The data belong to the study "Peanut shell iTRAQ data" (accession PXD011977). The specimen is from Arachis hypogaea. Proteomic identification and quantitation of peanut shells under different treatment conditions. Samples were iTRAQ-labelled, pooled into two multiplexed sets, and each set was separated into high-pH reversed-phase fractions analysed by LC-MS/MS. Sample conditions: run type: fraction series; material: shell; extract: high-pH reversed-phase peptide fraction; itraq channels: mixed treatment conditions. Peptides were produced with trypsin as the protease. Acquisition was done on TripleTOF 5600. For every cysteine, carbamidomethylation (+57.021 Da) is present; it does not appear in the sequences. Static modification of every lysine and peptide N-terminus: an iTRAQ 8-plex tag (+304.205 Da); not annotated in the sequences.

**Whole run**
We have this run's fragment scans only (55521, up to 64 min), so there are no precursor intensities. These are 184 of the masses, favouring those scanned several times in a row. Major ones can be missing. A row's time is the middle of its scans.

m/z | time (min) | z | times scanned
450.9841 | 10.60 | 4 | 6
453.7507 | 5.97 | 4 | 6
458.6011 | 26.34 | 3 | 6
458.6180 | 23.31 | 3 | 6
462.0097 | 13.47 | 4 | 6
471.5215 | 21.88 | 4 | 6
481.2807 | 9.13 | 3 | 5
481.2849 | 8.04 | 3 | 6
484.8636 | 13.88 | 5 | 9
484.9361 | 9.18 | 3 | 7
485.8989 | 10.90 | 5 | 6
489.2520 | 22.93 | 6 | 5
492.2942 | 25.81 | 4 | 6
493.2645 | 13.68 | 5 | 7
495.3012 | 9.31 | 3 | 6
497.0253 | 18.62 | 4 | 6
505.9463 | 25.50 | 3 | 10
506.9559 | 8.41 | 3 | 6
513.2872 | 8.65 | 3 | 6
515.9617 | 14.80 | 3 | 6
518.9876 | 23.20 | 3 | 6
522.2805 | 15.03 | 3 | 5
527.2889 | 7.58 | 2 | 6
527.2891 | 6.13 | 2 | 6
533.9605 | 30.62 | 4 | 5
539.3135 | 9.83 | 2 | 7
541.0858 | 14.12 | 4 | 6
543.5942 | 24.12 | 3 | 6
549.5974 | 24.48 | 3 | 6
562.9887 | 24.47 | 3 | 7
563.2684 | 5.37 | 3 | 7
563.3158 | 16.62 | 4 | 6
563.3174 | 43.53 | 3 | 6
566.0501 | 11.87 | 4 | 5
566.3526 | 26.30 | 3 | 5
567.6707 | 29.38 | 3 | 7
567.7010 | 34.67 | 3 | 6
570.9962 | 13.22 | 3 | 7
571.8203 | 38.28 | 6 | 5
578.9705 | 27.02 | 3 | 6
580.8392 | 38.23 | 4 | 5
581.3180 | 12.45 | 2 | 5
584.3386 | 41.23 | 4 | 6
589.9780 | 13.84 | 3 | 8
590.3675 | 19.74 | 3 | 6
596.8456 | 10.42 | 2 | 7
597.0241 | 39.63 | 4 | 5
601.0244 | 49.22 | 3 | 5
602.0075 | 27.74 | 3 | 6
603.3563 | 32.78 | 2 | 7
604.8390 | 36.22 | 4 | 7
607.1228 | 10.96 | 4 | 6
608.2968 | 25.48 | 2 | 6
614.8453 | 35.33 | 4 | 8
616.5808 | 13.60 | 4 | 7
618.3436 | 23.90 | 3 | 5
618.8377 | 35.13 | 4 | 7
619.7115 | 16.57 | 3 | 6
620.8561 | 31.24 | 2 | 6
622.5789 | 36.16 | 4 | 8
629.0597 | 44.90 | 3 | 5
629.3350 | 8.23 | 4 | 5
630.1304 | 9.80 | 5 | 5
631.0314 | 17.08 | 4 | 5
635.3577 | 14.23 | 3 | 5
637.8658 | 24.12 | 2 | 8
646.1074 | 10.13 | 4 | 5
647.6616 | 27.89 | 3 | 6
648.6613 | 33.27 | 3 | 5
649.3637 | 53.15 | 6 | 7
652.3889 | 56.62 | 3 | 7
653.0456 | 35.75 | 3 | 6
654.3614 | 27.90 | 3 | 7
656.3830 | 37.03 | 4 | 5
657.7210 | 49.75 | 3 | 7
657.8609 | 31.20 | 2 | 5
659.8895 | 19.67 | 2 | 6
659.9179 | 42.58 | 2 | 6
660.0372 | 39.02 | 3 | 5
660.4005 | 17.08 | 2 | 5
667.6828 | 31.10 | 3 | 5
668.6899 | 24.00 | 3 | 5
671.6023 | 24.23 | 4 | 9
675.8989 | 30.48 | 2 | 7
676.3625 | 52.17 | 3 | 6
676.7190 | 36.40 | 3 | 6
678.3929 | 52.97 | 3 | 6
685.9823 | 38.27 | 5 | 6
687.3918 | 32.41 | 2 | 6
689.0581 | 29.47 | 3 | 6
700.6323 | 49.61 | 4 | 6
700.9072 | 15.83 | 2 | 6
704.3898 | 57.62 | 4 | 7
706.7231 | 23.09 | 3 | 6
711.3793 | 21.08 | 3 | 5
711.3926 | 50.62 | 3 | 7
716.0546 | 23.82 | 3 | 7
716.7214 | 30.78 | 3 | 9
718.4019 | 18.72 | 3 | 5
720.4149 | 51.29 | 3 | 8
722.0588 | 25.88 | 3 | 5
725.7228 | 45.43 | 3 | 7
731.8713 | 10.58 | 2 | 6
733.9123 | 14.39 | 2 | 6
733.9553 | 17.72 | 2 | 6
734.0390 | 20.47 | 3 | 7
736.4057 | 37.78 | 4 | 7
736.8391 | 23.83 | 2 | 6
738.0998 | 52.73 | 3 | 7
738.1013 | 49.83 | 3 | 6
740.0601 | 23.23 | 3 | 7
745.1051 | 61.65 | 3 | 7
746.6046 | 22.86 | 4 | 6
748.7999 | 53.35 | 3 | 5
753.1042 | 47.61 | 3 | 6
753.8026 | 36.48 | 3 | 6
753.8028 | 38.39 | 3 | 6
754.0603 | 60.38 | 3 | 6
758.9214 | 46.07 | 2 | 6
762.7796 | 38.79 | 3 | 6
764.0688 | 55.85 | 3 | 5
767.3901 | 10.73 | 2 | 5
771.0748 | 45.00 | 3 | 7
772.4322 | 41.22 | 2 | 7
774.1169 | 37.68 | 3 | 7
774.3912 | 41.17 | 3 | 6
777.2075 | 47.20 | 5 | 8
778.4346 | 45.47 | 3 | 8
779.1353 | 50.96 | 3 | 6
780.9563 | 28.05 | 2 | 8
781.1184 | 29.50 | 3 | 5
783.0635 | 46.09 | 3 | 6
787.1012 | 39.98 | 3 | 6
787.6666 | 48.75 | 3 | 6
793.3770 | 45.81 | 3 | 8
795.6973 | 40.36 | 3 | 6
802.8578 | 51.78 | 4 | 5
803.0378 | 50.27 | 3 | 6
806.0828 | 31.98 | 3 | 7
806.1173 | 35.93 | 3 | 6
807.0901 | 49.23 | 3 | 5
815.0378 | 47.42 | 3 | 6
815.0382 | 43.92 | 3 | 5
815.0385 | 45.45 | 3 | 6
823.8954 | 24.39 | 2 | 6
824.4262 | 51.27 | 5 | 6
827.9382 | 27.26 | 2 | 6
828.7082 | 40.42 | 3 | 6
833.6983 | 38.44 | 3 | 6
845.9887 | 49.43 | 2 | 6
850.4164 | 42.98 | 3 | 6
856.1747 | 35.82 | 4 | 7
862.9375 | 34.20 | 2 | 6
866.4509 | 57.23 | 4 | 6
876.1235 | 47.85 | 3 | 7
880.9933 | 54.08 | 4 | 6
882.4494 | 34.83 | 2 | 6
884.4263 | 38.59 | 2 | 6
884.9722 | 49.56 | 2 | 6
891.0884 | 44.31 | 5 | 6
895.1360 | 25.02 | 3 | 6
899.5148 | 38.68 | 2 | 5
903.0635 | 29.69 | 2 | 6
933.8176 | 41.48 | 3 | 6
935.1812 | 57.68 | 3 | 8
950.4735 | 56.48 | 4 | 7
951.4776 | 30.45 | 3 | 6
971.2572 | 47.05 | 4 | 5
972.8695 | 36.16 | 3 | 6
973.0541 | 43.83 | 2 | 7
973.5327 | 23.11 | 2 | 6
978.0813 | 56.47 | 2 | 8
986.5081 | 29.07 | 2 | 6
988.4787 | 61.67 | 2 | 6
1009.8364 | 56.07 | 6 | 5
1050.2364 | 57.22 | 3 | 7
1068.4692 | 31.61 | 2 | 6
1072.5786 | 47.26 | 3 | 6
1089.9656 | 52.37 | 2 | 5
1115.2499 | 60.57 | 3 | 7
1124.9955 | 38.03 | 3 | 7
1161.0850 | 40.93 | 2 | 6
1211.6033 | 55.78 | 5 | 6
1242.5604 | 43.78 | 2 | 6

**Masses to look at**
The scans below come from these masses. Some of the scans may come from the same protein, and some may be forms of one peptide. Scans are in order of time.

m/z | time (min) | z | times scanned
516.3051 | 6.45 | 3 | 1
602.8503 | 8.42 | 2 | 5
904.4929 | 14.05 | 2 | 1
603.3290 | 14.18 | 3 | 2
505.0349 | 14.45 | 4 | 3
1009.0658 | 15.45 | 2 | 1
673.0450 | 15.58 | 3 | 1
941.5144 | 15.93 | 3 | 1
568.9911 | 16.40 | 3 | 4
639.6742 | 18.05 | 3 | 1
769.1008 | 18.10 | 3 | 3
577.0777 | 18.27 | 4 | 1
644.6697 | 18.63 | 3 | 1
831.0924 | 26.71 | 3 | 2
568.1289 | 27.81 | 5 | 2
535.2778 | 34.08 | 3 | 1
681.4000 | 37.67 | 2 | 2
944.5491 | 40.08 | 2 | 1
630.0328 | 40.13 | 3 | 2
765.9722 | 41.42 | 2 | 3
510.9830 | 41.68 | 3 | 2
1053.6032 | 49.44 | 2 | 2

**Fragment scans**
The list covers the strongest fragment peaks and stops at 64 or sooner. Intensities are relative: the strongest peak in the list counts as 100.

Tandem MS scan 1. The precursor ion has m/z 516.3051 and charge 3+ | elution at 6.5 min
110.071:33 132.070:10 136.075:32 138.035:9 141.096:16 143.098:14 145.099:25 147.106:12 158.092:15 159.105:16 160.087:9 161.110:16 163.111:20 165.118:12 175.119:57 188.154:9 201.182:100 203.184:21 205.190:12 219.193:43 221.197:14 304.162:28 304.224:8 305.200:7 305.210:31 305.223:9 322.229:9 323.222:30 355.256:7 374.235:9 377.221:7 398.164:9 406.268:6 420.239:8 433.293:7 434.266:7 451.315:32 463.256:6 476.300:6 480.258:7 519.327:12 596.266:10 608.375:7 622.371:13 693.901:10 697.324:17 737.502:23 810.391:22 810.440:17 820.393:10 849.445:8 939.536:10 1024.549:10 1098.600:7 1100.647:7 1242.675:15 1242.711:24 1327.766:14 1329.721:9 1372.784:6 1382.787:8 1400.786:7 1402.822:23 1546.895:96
Best candidate: KLTYEER
Assignment confidence: very strong, 99%
Ions assigned:
1546.895  parent
175.119  y1
136.075  Imm-Y
305.210  tag ion
304.162  y2
737.502  b1
810.391  y6
697.324  y5
158.092  y1-NH3
622.371  b5²⁺
596.266  y4
1372.784  b6

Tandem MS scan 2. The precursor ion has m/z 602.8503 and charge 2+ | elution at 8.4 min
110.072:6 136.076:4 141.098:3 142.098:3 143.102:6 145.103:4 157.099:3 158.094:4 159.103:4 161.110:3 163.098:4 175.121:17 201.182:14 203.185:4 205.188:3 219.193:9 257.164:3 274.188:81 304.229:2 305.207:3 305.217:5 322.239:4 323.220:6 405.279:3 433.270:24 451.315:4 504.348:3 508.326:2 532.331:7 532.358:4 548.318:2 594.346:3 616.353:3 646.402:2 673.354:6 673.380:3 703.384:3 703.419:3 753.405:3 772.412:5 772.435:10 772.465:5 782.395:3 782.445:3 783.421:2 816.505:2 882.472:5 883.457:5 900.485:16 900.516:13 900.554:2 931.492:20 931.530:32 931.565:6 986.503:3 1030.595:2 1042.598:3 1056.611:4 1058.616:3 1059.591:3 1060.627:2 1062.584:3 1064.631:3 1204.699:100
Best candidate: QVGGGIDVR
Assignment confidence: very strong, 98%
Ions assigned:
1204.699  parent
274.188  y2
931.530  b7
433.270  b1
175.121  y1
772.435  y8
532.331  b2
673.354  y7
158.094  y1-NH3
257.164  y2-NH3
594.346  parent-NH3²⁺
504.348  a2
405.279  a1
616.353  y6
1030.595  b8

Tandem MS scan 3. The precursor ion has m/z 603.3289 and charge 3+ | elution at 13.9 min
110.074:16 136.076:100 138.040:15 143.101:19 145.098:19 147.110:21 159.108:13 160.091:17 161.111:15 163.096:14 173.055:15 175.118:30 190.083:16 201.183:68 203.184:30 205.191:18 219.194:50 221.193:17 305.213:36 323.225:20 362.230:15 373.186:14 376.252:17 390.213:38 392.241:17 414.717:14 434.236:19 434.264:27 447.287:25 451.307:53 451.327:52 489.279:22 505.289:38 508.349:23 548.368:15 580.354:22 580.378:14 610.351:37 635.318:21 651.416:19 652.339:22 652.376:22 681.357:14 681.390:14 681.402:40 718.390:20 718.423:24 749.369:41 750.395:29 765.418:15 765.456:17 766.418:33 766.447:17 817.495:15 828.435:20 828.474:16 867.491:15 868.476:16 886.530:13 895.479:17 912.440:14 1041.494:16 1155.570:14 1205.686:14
Best candidate: AAYAM[Oxidation]ITDAEK
Assignment confidence: very strong, 99%
Ions assigned:
136.076  Imm-Y
451.327  y1
610.351  b3
305.213  tag ion
766.418  y4
447.287  b2
580.354  y2
828.435  b5
434.236  y5²⁺
376.252  b1
681.357  y9²⁺
681.390  b4
Likely interfering peptide: SEGGNYELYVSQR [z=3] - y1 175.118, y3 390.213, y4 489.279, y5 652.339, b6 912.440

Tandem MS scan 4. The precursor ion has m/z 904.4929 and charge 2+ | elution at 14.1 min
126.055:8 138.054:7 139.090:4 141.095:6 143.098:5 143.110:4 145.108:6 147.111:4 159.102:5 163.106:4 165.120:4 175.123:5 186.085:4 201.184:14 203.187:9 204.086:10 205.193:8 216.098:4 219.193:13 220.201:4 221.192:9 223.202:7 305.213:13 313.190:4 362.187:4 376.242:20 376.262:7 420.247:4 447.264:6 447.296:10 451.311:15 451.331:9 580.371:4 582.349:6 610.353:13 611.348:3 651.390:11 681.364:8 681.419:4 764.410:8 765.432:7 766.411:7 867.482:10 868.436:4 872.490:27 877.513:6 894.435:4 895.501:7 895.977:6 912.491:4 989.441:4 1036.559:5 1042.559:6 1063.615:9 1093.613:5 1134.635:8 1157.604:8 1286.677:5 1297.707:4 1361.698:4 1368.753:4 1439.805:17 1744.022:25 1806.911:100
Best candidate: AAYAM[Oxidation]ITDAEK
Assignment confidence: very strong, 99%
Ions assigned:
872.490  parent-CH4SO²⁺
451.311  y1
305.213  tag ion
610.353  b3
651.390  y3
867.482  y5
1134.635  y8-CH4SO
1157.604  b8
895.501  parent-H2O²⁺
766.411  y4
877.513  b6-CH4SO
1042.559  b7
895.977  parent-NH3²⁺
582.349  a3
580.371  y2
1361.698  y9
1297.707  y9-CH4SO

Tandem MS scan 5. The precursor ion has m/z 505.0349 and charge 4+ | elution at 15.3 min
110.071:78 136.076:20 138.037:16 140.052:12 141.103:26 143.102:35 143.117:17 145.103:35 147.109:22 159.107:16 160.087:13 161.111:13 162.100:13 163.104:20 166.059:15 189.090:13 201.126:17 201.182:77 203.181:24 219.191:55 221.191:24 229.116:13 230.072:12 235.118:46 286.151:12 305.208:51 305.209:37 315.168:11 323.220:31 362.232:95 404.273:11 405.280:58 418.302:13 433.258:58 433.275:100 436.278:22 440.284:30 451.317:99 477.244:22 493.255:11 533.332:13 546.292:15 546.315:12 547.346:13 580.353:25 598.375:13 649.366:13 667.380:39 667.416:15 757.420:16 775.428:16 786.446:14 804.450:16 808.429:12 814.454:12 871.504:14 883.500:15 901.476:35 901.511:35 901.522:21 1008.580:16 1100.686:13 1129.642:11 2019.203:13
Best candidate: GALDGGLDIPHSEK
Assignment confidence: very strong, 99%
Ions assigned:
433.275  b2
451.317  y1
362.232  b1
110.071  Imm-H
405.280  a2
667.380  y3
305.209  tag ion
901.511  y5
580.353  y2
804.450  y4
757.420  b6-H2O
775.428  b6
883.500  y5-H2O
786.446  y4-H2O

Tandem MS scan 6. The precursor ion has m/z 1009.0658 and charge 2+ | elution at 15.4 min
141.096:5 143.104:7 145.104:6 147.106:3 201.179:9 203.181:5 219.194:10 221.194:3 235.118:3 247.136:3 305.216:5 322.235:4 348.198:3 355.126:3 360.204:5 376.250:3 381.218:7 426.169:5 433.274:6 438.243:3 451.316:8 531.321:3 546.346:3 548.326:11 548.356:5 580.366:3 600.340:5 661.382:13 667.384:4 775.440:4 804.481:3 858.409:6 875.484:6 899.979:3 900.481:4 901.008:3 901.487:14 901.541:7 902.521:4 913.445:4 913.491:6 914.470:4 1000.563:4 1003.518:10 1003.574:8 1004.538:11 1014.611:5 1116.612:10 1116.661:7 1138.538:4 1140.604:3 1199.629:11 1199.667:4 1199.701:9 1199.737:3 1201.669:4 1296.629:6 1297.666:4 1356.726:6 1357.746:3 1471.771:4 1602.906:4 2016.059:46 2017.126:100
The same neutral mass as scan 5, in a different charge state and at about the same time. Shared peaks include scan 5's b2, b6, y1, y2 and y3.
Best candidate: GALDGGLDIPHSEK
Assignment confidence: very strong, 99%
Ions assigned:
901.487  y5
661.382  b4
1003.518  b8
1116.612  b9
451.316  y1
433.274  b2
1356.726  y10
667.384  y3
1471.771  y11
1000.563  parent-NH3²⁺
775.440  b6
546.346  b3
580.366  y2

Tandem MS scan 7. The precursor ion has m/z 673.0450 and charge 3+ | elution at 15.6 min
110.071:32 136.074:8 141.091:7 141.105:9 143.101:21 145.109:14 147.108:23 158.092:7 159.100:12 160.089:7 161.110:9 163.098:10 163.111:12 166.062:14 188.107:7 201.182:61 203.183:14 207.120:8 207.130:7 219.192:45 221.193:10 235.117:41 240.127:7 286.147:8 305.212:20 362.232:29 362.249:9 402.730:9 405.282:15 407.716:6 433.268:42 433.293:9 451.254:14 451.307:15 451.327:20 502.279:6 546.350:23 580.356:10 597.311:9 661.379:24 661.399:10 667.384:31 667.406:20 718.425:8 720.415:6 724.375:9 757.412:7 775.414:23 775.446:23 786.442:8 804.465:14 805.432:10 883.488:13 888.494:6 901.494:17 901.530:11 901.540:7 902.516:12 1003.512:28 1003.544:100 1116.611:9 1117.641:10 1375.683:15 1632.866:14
Same neutral mass as scan 5, in a different charge state and at about the same time. Recurring here: that scan's b1, b2, b6, y1, y2, y3, y4 and y5.
Best candidate: GALDGGLDIPHSEK
Assignment confidence: very strong, 99%
Ions assigned:
1003.544  b8
433.268  b2
235.117  PH internal
110.071  Imm-H
667.384  y3
362.232  b1
661.379  b4
546.350  b3
775.414  b6
451.327  y1
305.212  tag ion
901.494  y5
405.282  a2
804.465  y4
451.254  y5²⁺
883.488  y5-H2O
580.356  y2
1116.611  b9
402.730  y4²⁺
786.442  y4-H2O
757.412  b6-H2O
888.494  b7

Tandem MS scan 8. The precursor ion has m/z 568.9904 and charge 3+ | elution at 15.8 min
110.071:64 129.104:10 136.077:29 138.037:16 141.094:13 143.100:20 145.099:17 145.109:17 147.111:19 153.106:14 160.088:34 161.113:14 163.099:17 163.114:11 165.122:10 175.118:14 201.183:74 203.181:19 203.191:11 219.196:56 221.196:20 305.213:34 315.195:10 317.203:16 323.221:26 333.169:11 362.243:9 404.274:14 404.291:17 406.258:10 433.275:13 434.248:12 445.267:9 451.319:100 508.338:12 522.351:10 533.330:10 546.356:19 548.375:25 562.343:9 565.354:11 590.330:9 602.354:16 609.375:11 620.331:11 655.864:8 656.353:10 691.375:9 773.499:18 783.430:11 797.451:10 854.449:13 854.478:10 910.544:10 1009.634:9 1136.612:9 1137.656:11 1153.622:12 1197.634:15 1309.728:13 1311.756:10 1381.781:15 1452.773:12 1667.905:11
Best candidate: EVSYALETGK
Assignment confidence: very strong, 99%
Ions assigned:
451.319  y1
305.213  tag ion
136.077  Imm-Y
602.354  b3-H2O
1197.634  b8
854.449  b5
434.248  b1
508.338  y2
783.430  b4
609.375  y3
406.258  a1
533.330  b2

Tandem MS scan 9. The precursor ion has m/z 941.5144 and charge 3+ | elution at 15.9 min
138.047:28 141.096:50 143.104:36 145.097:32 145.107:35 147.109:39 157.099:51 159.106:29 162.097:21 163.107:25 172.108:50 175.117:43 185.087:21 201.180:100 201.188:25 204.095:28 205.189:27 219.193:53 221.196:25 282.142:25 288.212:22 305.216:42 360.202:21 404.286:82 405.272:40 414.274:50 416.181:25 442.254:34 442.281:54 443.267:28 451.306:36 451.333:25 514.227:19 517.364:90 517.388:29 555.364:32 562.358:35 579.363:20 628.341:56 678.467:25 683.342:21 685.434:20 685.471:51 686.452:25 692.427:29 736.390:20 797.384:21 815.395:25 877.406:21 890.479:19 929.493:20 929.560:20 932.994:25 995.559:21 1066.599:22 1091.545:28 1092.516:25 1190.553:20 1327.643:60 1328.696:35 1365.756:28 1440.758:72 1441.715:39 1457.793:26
Best candidate: VLPAPTEQTSEPTTADTTVQK
Assignment confidence: strong, 90%
Ions assigned:
517.364  b2
404.286  b1
1440.758  b11-NH3
562.358  y2-NH3
1365.756  y10
1457.793  b11
1066.599  y7
995.559  y6

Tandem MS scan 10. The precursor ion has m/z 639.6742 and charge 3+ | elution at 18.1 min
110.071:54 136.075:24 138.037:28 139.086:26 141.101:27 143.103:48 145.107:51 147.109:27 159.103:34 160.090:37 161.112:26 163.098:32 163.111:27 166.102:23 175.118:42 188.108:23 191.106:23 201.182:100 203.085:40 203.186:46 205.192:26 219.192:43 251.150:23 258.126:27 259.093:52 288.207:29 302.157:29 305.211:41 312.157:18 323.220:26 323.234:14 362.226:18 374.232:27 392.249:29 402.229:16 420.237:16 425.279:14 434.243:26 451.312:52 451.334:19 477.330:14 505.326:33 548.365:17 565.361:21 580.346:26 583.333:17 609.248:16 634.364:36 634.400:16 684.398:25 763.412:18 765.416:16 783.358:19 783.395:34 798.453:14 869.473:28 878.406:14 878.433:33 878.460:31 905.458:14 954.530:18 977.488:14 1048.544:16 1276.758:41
Best candidate: SLEEDVAANTTGHLR
Assignment confidence: very strong, 99%
Ions assigned:
110.071  Imm-H
175.118  y1
305.211  tag ion
634.364  b3
878.433  b5
505.326  b2
392.249  b1
288.207  y2
869.473  y8
763.412  b4
583.333  y5
1048.544  b7
477.330  a2

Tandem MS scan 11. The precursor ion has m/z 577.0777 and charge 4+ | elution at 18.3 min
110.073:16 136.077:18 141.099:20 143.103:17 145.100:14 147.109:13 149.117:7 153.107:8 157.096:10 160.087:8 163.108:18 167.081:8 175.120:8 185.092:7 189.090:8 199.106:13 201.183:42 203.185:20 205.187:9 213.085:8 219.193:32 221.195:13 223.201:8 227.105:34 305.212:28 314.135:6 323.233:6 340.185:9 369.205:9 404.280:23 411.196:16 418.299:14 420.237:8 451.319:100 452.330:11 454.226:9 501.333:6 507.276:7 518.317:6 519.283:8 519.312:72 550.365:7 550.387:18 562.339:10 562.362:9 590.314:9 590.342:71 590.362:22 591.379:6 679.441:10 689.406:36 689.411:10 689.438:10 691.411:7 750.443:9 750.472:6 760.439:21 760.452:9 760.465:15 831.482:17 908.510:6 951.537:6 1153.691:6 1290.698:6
Best candidate: VDAVAAPSPEINSAEVK
Assignment confidence: very strong, 99%
Ions assigned:
451.319  y1
519.312  b2
590.342  b3
305.212  tag ion
404.280  b1
550.387  y2
831.482  b6
689.411  b4
679.441  y3
340.185  PEI internal
760.452  b5
454.226  PEIN internal
951.537  y6
314.135  SPE internal
1290.698  y9
750.472  y4

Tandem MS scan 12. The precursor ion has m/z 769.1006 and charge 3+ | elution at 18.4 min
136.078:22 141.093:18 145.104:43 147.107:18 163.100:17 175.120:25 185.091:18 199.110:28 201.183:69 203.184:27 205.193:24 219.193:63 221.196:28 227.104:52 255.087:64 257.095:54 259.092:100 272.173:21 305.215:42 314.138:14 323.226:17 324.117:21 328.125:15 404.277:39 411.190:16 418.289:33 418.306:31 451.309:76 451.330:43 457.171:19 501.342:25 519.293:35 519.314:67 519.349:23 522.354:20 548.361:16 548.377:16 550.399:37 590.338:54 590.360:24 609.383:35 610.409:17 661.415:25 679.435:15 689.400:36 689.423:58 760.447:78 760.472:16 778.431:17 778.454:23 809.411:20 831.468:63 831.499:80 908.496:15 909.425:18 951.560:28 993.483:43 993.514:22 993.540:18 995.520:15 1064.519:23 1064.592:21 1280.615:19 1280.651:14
The same neutral mass as scan 11, in a different charge state and at about the same time. The peaks in common include scan 11's b2, b3, b4, b5, b6, y1, y2 and y3.
Best candidate: VDAVAAPSPEINSAEVK
Assignment confidence: very strong, 99%
Ions assigned:
831.499  b6
760.447  b5
451.309  y1
519.314  b2
689.423  b4
590.338  b3
305.215  tag ion
404.277  b1
550.399  y2
689.400  y10²⁺
951.560  y6
661.415  y3-H2O
411.190  PSPE internal
679.435  y3
314.138  SPE internal

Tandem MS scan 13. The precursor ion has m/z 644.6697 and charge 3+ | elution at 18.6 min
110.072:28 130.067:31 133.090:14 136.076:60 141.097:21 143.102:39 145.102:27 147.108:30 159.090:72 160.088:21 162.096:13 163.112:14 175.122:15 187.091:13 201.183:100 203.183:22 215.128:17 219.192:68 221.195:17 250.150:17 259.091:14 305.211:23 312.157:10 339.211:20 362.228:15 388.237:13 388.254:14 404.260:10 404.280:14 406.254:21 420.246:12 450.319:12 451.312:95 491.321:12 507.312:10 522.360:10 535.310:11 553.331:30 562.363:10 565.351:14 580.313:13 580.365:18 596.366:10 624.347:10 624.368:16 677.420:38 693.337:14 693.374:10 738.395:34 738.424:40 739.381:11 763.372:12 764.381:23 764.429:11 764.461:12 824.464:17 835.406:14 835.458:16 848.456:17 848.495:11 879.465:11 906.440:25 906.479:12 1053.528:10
Best candidate: TFANWEDSPEK
Assignment confidence: very strong, 99%
Ions assigned:
451.312  y1
159.090  Imm-W
677.420  y3
738.395  b4
553.331  b2
305.211  tag ion
406.254  b1
339.211  y3²⁺
580.365  y2
624.368  b3
906.479  b5-H2O
535.310  b2-H2O
879.465  y5
596.366  a3
1053.528  b6

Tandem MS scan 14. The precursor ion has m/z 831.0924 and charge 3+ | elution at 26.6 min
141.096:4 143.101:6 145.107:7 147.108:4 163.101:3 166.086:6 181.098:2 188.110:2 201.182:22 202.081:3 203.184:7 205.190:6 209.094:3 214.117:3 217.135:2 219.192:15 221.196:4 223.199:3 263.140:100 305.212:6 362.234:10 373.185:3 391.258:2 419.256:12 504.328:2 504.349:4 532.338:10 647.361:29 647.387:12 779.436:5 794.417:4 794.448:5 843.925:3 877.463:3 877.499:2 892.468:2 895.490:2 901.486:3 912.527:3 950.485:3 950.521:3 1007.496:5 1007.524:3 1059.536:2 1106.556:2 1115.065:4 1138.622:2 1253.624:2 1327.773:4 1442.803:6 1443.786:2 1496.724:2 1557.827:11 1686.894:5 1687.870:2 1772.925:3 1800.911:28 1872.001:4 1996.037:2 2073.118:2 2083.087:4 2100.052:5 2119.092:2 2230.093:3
Best candidate: none found

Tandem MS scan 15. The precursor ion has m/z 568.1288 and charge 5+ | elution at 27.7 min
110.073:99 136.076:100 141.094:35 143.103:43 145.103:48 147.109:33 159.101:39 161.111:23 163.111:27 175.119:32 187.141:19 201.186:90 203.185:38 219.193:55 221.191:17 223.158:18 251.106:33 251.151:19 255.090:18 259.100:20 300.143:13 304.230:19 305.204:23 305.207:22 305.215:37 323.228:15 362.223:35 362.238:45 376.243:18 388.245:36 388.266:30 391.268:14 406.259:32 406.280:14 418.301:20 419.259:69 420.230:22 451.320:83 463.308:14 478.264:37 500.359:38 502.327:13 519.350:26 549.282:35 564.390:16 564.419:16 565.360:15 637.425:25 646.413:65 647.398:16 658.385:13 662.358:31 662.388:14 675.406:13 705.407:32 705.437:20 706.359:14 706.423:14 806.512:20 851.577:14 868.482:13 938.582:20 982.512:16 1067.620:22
Best candidate: unidentified

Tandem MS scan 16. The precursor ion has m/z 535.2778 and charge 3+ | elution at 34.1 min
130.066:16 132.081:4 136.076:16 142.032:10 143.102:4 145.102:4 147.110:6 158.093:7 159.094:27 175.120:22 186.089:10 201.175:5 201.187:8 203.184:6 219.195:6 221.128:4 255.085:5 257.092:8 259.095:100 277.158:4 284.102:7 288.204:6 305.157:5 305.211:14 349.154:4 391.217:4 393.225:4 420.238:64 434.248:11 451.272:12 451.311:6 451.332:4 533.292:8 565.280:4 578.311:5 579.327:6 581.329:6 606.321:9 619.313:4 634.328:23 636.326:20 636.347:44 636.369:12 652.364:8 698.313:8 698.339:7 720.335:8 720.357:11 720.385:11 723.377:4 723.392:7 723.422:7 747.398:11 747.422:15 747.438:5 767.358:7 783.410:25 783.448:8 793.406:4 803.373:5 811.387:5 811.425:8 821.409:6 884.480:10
Best candidate: DWNTFGQYLR
Assignment confidence: very strong, 99%
Ions assigned:
420.238  b1
636.347  y5
159.094  Imm-W
783.410  y6
175.120  y1
136.076  Imm-Y
305.211  tag ion
451.272  y3
434.248  y3-NH3
720.357  b3
884.480  y7
606.321  b2
158.093  y1-NH3
288.204  y2
579.327  y4
821.409  b4
349.154  GQY internal
619.313  y5-NH3

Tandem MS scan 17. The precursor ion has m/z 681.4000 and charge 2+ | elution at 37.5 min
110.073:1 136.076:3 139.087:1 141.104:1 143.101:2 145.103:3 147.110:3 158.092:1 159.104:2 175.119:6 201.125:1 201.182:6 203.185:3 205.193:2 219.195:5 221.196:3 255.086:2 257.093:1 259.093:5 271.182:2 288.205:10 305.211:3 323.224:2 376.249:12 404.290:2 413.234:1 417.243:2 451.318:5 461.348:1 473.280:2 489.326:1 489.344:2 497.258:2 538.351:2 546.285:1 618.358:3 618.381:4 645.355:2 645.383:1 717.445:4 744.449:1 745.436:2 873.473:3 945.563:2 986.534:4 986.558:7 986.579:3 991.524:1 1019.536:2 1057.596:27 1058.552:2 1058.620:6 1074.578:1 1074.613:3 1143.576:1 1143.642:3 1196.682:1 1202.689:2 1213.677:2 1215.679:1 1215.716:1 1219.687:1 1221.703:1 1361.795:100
Best candidate: ALEVVEELR
Assignment confidence: very strong, 99%
Ions assigned:
1361.795  parent
376.249  b1
288.205  y2
986.558  y8
175.119  y1
717.445  b4
618.381  b3
873.473  y7
305.211  tag ion
1074.613  b7
271.182  y2-NH3
417.243  y3
945.563  b6
645.355  y5
158.092  y1-NH3
489.326  b2
461.348  a2
546.285  y4

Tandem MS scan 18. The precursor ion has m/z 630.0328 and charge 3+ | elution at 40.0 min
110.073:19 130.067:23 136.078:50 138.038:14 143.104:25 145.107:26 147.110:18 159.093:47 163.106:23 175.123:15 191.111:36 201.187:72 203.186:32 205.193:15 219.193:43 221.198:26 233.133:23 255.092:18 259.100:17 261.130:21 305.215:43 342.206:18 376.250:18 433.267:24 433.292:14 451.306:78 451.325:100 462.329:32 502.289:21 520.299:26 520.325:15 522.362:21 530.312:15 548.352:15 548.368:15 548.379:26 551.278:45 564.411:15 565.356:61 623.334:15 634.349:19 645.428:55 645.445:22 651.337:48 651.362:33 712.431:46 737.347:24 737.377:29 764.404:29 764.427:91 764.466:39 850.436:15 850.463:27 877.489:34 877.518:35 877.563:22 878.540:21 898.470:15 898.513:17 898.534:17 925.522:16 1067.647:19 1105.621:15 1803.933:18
Best candidate: QSMLLLDAFNK
Assignment confidence: very strong, 99%
Ions assigned:
451.325  y1
764.427  b4
565.356  y2
651.337  b3
712.431  y3
877.518  b5
520.299  b2
433.267  b1
502.289  b2-H2O
1105.621  b7

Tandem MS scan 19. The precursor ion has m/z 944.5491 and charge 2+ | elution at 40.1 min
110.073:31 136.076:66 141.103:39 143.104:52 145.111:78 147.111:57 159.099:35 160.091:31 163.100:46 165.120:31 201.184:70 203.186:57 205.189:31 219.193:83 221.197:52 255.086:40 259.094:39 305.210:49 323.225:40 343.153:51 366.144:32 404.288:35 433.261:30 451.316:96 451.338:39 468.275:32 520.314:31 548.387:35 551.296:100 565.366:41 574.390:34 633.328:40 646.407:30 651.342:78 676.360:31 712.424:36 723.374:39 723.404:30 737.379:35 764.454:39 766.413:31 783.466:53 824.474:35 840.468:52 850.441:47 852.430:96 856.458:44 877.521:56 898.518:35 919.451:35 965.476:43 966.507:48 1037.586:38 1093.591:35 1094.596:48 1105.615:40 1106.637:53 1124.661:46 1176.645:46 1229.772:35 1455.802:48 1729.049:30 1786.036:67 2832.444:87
The same neutral mass as scan 18, in a different charge state and at about the same time. Shared peaks include scan 18's b3, b5, b7, y1, y2 and y3.
Best candidate: QSMLLLDAFNK
Assignment confidence: very strong, 99%
Ions assigned:
451.316  y1
651.342  b3
877.521  b5
1106.637  y7-H2O
783.466  y4
305.210  tag ion
1455.802  y10
1176.645  b8
1124.661  y7
565.366  y2
1105.615  b7
633.328  b3-H2O
712.424  y3

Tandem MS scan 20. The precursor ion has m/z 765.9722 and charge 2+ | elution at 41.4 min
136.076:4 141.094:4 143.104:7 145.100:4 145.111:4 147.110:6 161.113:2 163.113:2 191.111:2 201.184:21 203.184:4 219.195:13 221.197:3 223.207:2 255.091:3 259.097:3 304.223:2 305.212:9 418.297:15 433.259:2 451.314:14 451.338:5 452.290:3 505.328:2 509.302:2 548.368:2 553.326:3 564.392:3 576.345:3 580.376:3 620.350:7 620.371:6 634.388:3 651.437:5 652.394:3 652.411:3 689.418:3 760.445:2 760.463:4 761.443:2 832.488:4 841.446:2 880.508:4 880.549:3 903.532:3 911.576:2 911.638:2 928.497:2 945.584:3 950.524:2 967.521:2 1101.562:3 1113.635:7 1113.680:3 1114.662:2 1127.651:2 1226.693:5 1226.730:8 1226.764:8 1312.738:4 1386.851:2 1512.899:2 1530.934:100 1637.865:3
Best candidate: ISDFLSLK
Assignment confidence: very strong, 99%
Ions assigned:
418.297  b1
451.314  y1
305.212  tag ion
1113.635  y7
620.350  b3
651.437  y3
880.508  b5
564.392  y2
967.521  b6
911.576  y5
505.328  b2

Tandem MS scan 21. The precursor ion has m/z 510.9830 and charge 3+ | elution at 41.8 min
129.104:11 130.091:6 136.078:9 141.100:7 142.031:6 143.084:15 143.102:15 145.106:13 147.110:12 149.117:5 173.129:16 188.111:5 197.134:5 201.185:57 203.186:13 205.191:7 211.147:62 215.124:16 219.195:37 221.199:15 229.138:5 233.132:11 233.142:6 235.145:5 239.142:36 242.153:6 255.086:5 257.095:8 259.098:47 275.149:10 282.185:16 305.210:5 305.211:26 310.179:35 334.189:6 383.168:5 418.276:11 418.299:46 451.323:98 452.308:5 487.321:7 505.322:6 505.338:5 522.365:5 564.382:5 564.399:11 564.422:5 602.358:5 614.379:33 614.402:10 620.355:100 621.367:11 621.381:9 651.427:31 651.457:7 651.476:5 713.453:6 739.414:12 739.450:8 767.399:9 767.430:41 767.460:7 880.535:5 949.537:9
Same neutral mass as scan 20, at another charge and at about the same time. The peaks in common include that scan's b1, b2, b3, y1, y2 and y3.
Best candidate: ISDFLSLK
Assignment confidence: very strong, 99%
Ions assigned:
620.355  b3
451.323  y1
418.299  b1
767.430  b4
651.427  y3
305.211  tag ion
564.399  y2
949.537  b6-H2O
487.321  b2-H2O
505.322  b2

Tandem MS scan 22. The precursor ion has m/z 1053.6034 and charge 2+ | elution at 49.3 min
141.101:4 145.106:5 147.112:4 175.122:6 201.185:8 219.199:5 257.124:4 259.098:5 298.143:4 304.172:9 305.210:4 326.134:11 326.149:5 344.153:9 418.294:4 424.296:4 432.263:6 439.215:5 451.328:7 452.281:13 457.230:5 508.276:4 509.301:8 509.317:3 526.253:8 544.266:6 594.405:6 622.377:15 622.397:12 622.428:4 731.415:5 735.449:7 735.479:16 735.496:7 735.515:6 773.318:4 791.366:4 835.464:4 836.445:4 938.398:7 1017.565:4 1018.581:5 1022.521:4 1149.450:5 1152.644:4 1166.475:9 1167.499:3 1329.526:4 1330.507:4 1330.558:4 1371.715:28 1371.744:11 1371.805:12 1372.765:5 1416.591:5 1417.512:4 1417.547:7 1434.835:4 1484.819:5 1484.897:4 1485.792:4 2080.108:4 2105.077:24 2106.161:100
Best candidate: FGIIPQEPVLFEGTVR
Assignment confidence: strong, 90%
Ions assigned:
1371.715  y12
735.479  b4
622.377  b3
452.281  b1
509.301  b2
175.122  y1
432.263  y4
544.266  y5-NH3
1484.819  y13
305.210  tag ion
1017.565  y9

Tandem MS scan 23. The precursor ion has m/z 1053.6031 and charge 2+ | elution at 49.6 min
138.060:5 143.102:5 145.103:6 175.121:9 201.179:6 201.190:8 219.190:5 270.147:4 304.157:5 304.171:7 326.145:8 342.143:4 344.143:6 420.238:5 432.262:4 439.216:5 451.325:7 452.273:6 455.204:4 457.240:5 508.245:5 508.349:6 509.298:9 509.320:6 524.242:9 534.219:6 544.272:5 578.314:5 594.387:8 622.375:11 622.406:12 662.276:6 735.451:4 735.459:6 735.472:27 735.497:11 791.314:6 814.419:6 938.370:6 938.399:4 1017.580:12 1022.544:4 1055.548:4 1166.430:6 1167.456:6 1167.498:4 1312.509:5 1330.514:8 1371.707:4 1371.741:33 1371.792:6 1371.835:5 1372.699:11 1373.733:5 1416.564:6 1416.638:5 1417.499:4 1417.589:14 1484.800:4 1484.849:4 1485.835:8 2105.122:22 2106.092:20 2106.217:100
Same precursor as scan 22 and at about the same time. Recurring here: scan 22's b2, b3, b4, y1, y4, y9, y12 and y13.
Best candidate: FGIIPQEPVLFEGTVR
Assignment confidence: strong, 90%
Ions assigned:
1371.741  y12
735.472  b4
1017.580  y9
622.375  b3
175.121  y1
509.298  b2
594.387  a3
452.273  b1
544.272  y5-NH3
432.262  y4
1484.800  y13

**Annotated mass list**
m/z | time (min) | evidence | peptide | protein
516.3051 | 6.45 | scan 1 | KLTYEER | Large ribosomal subunit protein uL18 C-terminal eukaryotes domain-containing protein (A0A445BP56)
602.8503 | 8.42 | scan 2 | QVGGGIDVR | ABC transporter domain-containing protein (A0A445A182)
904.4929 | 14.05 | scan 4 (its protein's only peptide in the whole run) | AAYAM[Oxidation]ITDAEK | Cysteine synthase (A0A445ABL5) (rests on one peptide)
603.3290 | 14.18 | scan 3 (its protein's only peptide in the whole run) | AAYAM[Oxidation]ITDAEK | Cysteine synthase (A0A445ABL5) (rests on one peptide)
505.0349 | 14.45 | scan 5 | GALDGGLDIPHSEK | Large ribosomal subunit protein uL18 C-terminal eukaryotes domain-containing protein (A0A445BP56)
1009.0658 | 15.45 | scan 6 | GALDGGLDIPHSEK | Large ribosomal subunit protein uL18 C-terminal eukaryotes domain-containing protein (A0A445BP56)
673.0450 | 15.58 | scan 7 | GALDGGLDIPHSEK | Large ribosomal subunit protein uL18 C-terminal eukaryotes domain-containing protein (A0A445BP56)
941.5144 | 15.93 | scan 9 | VLPAPTEQTSEPTTADTTVQK | Rhodanese domain-containing protein (A0A445CPC8)
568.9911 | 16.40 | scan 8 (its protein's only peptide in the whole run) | EVSYALETGK | RING-type E3 ubiquitin transferase (A0A444ZMJ7) (rests on one peptide)
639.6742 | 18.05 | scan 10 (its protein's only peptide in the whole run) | SLEEDVAANTTGHLR | Annexin (A0A977WLL4) (rests on one peptide)
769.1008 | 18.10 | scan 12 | VDAVAAPSPEINSAEVK | Rhodanese domain-containing protein (A0A445CPC8)
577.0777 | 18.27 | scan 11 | VDAVAAPSPEINSAEVK | Rhodanese domain-containing protein (A0A445CPC8)
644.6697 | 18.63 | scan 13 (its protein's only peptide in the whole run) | TFANWEDSPEK | TLDc domain-containing protein (A0A444X5B2) (rests on one peptide)
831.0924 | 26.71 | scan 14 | no label | -
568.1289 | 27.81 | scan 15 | no label | -
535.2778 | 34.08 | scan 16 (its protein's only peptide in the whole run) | DWNTFGQYLR | ALOG domain-containing protein (A0A445BI74) (rests on one peptide)
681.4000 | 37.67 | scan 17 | ALEVVEELR | argininosuccinate lyase (A0A445AD39)
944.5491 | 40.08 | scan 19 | QSMLLLDAFNK | argininosuccinate lyase (A0A445AD39)
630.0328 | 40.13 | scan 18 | QSMLLLDAFNK | argininosuccinate lyase (A0A445AD39)
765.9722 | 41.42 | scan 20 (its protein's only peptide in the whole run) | ISDFLSLK | phosphoglycolate phosphatase (A0A444ZQV2) (rests on one peptide)
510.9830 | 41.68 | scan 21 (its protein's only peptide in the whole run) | ISDFLSLK | phosphoglycolate phosphatase (A0A444ZQV2) (rests on one peptide)
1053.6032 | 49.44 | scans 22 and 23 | FGIIPQEPVLFEGTVR | ABC transporter domain-containing protein (A0A445A182)

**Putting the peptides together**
- Scans 1, 5, 6 and 7: 2 peptides of Large ribosomal subunit protein uL18 C-terminal eukaryotes domain-containing protein (Ahy_A09g046215, A0A445BP56). These scans cover residues 170-183 and 276-282 of its 308 residues.
- Scans 2, 22 and 23: 2 peptides of ABC transporter domain-containing protein (Ahy_B03g065224, A0A445A182). These scans cover residues 259-267 and 350-365 of its 445 residues.
- Scans 9, 11 and 12: 2 peptides of Rhodanese domain-containing protein (Ahy_A06g027654, A0A445CPC8). These scans cover residues 364-384 and 397-413 of its 509 residues.
- Scans 17, 18 and 19: 2 peptides of argininosuccinate lyase (Ahy_B02g057934, A0A445AD39). These scans cover residues 76-84 and 91-101 of its 442 residues.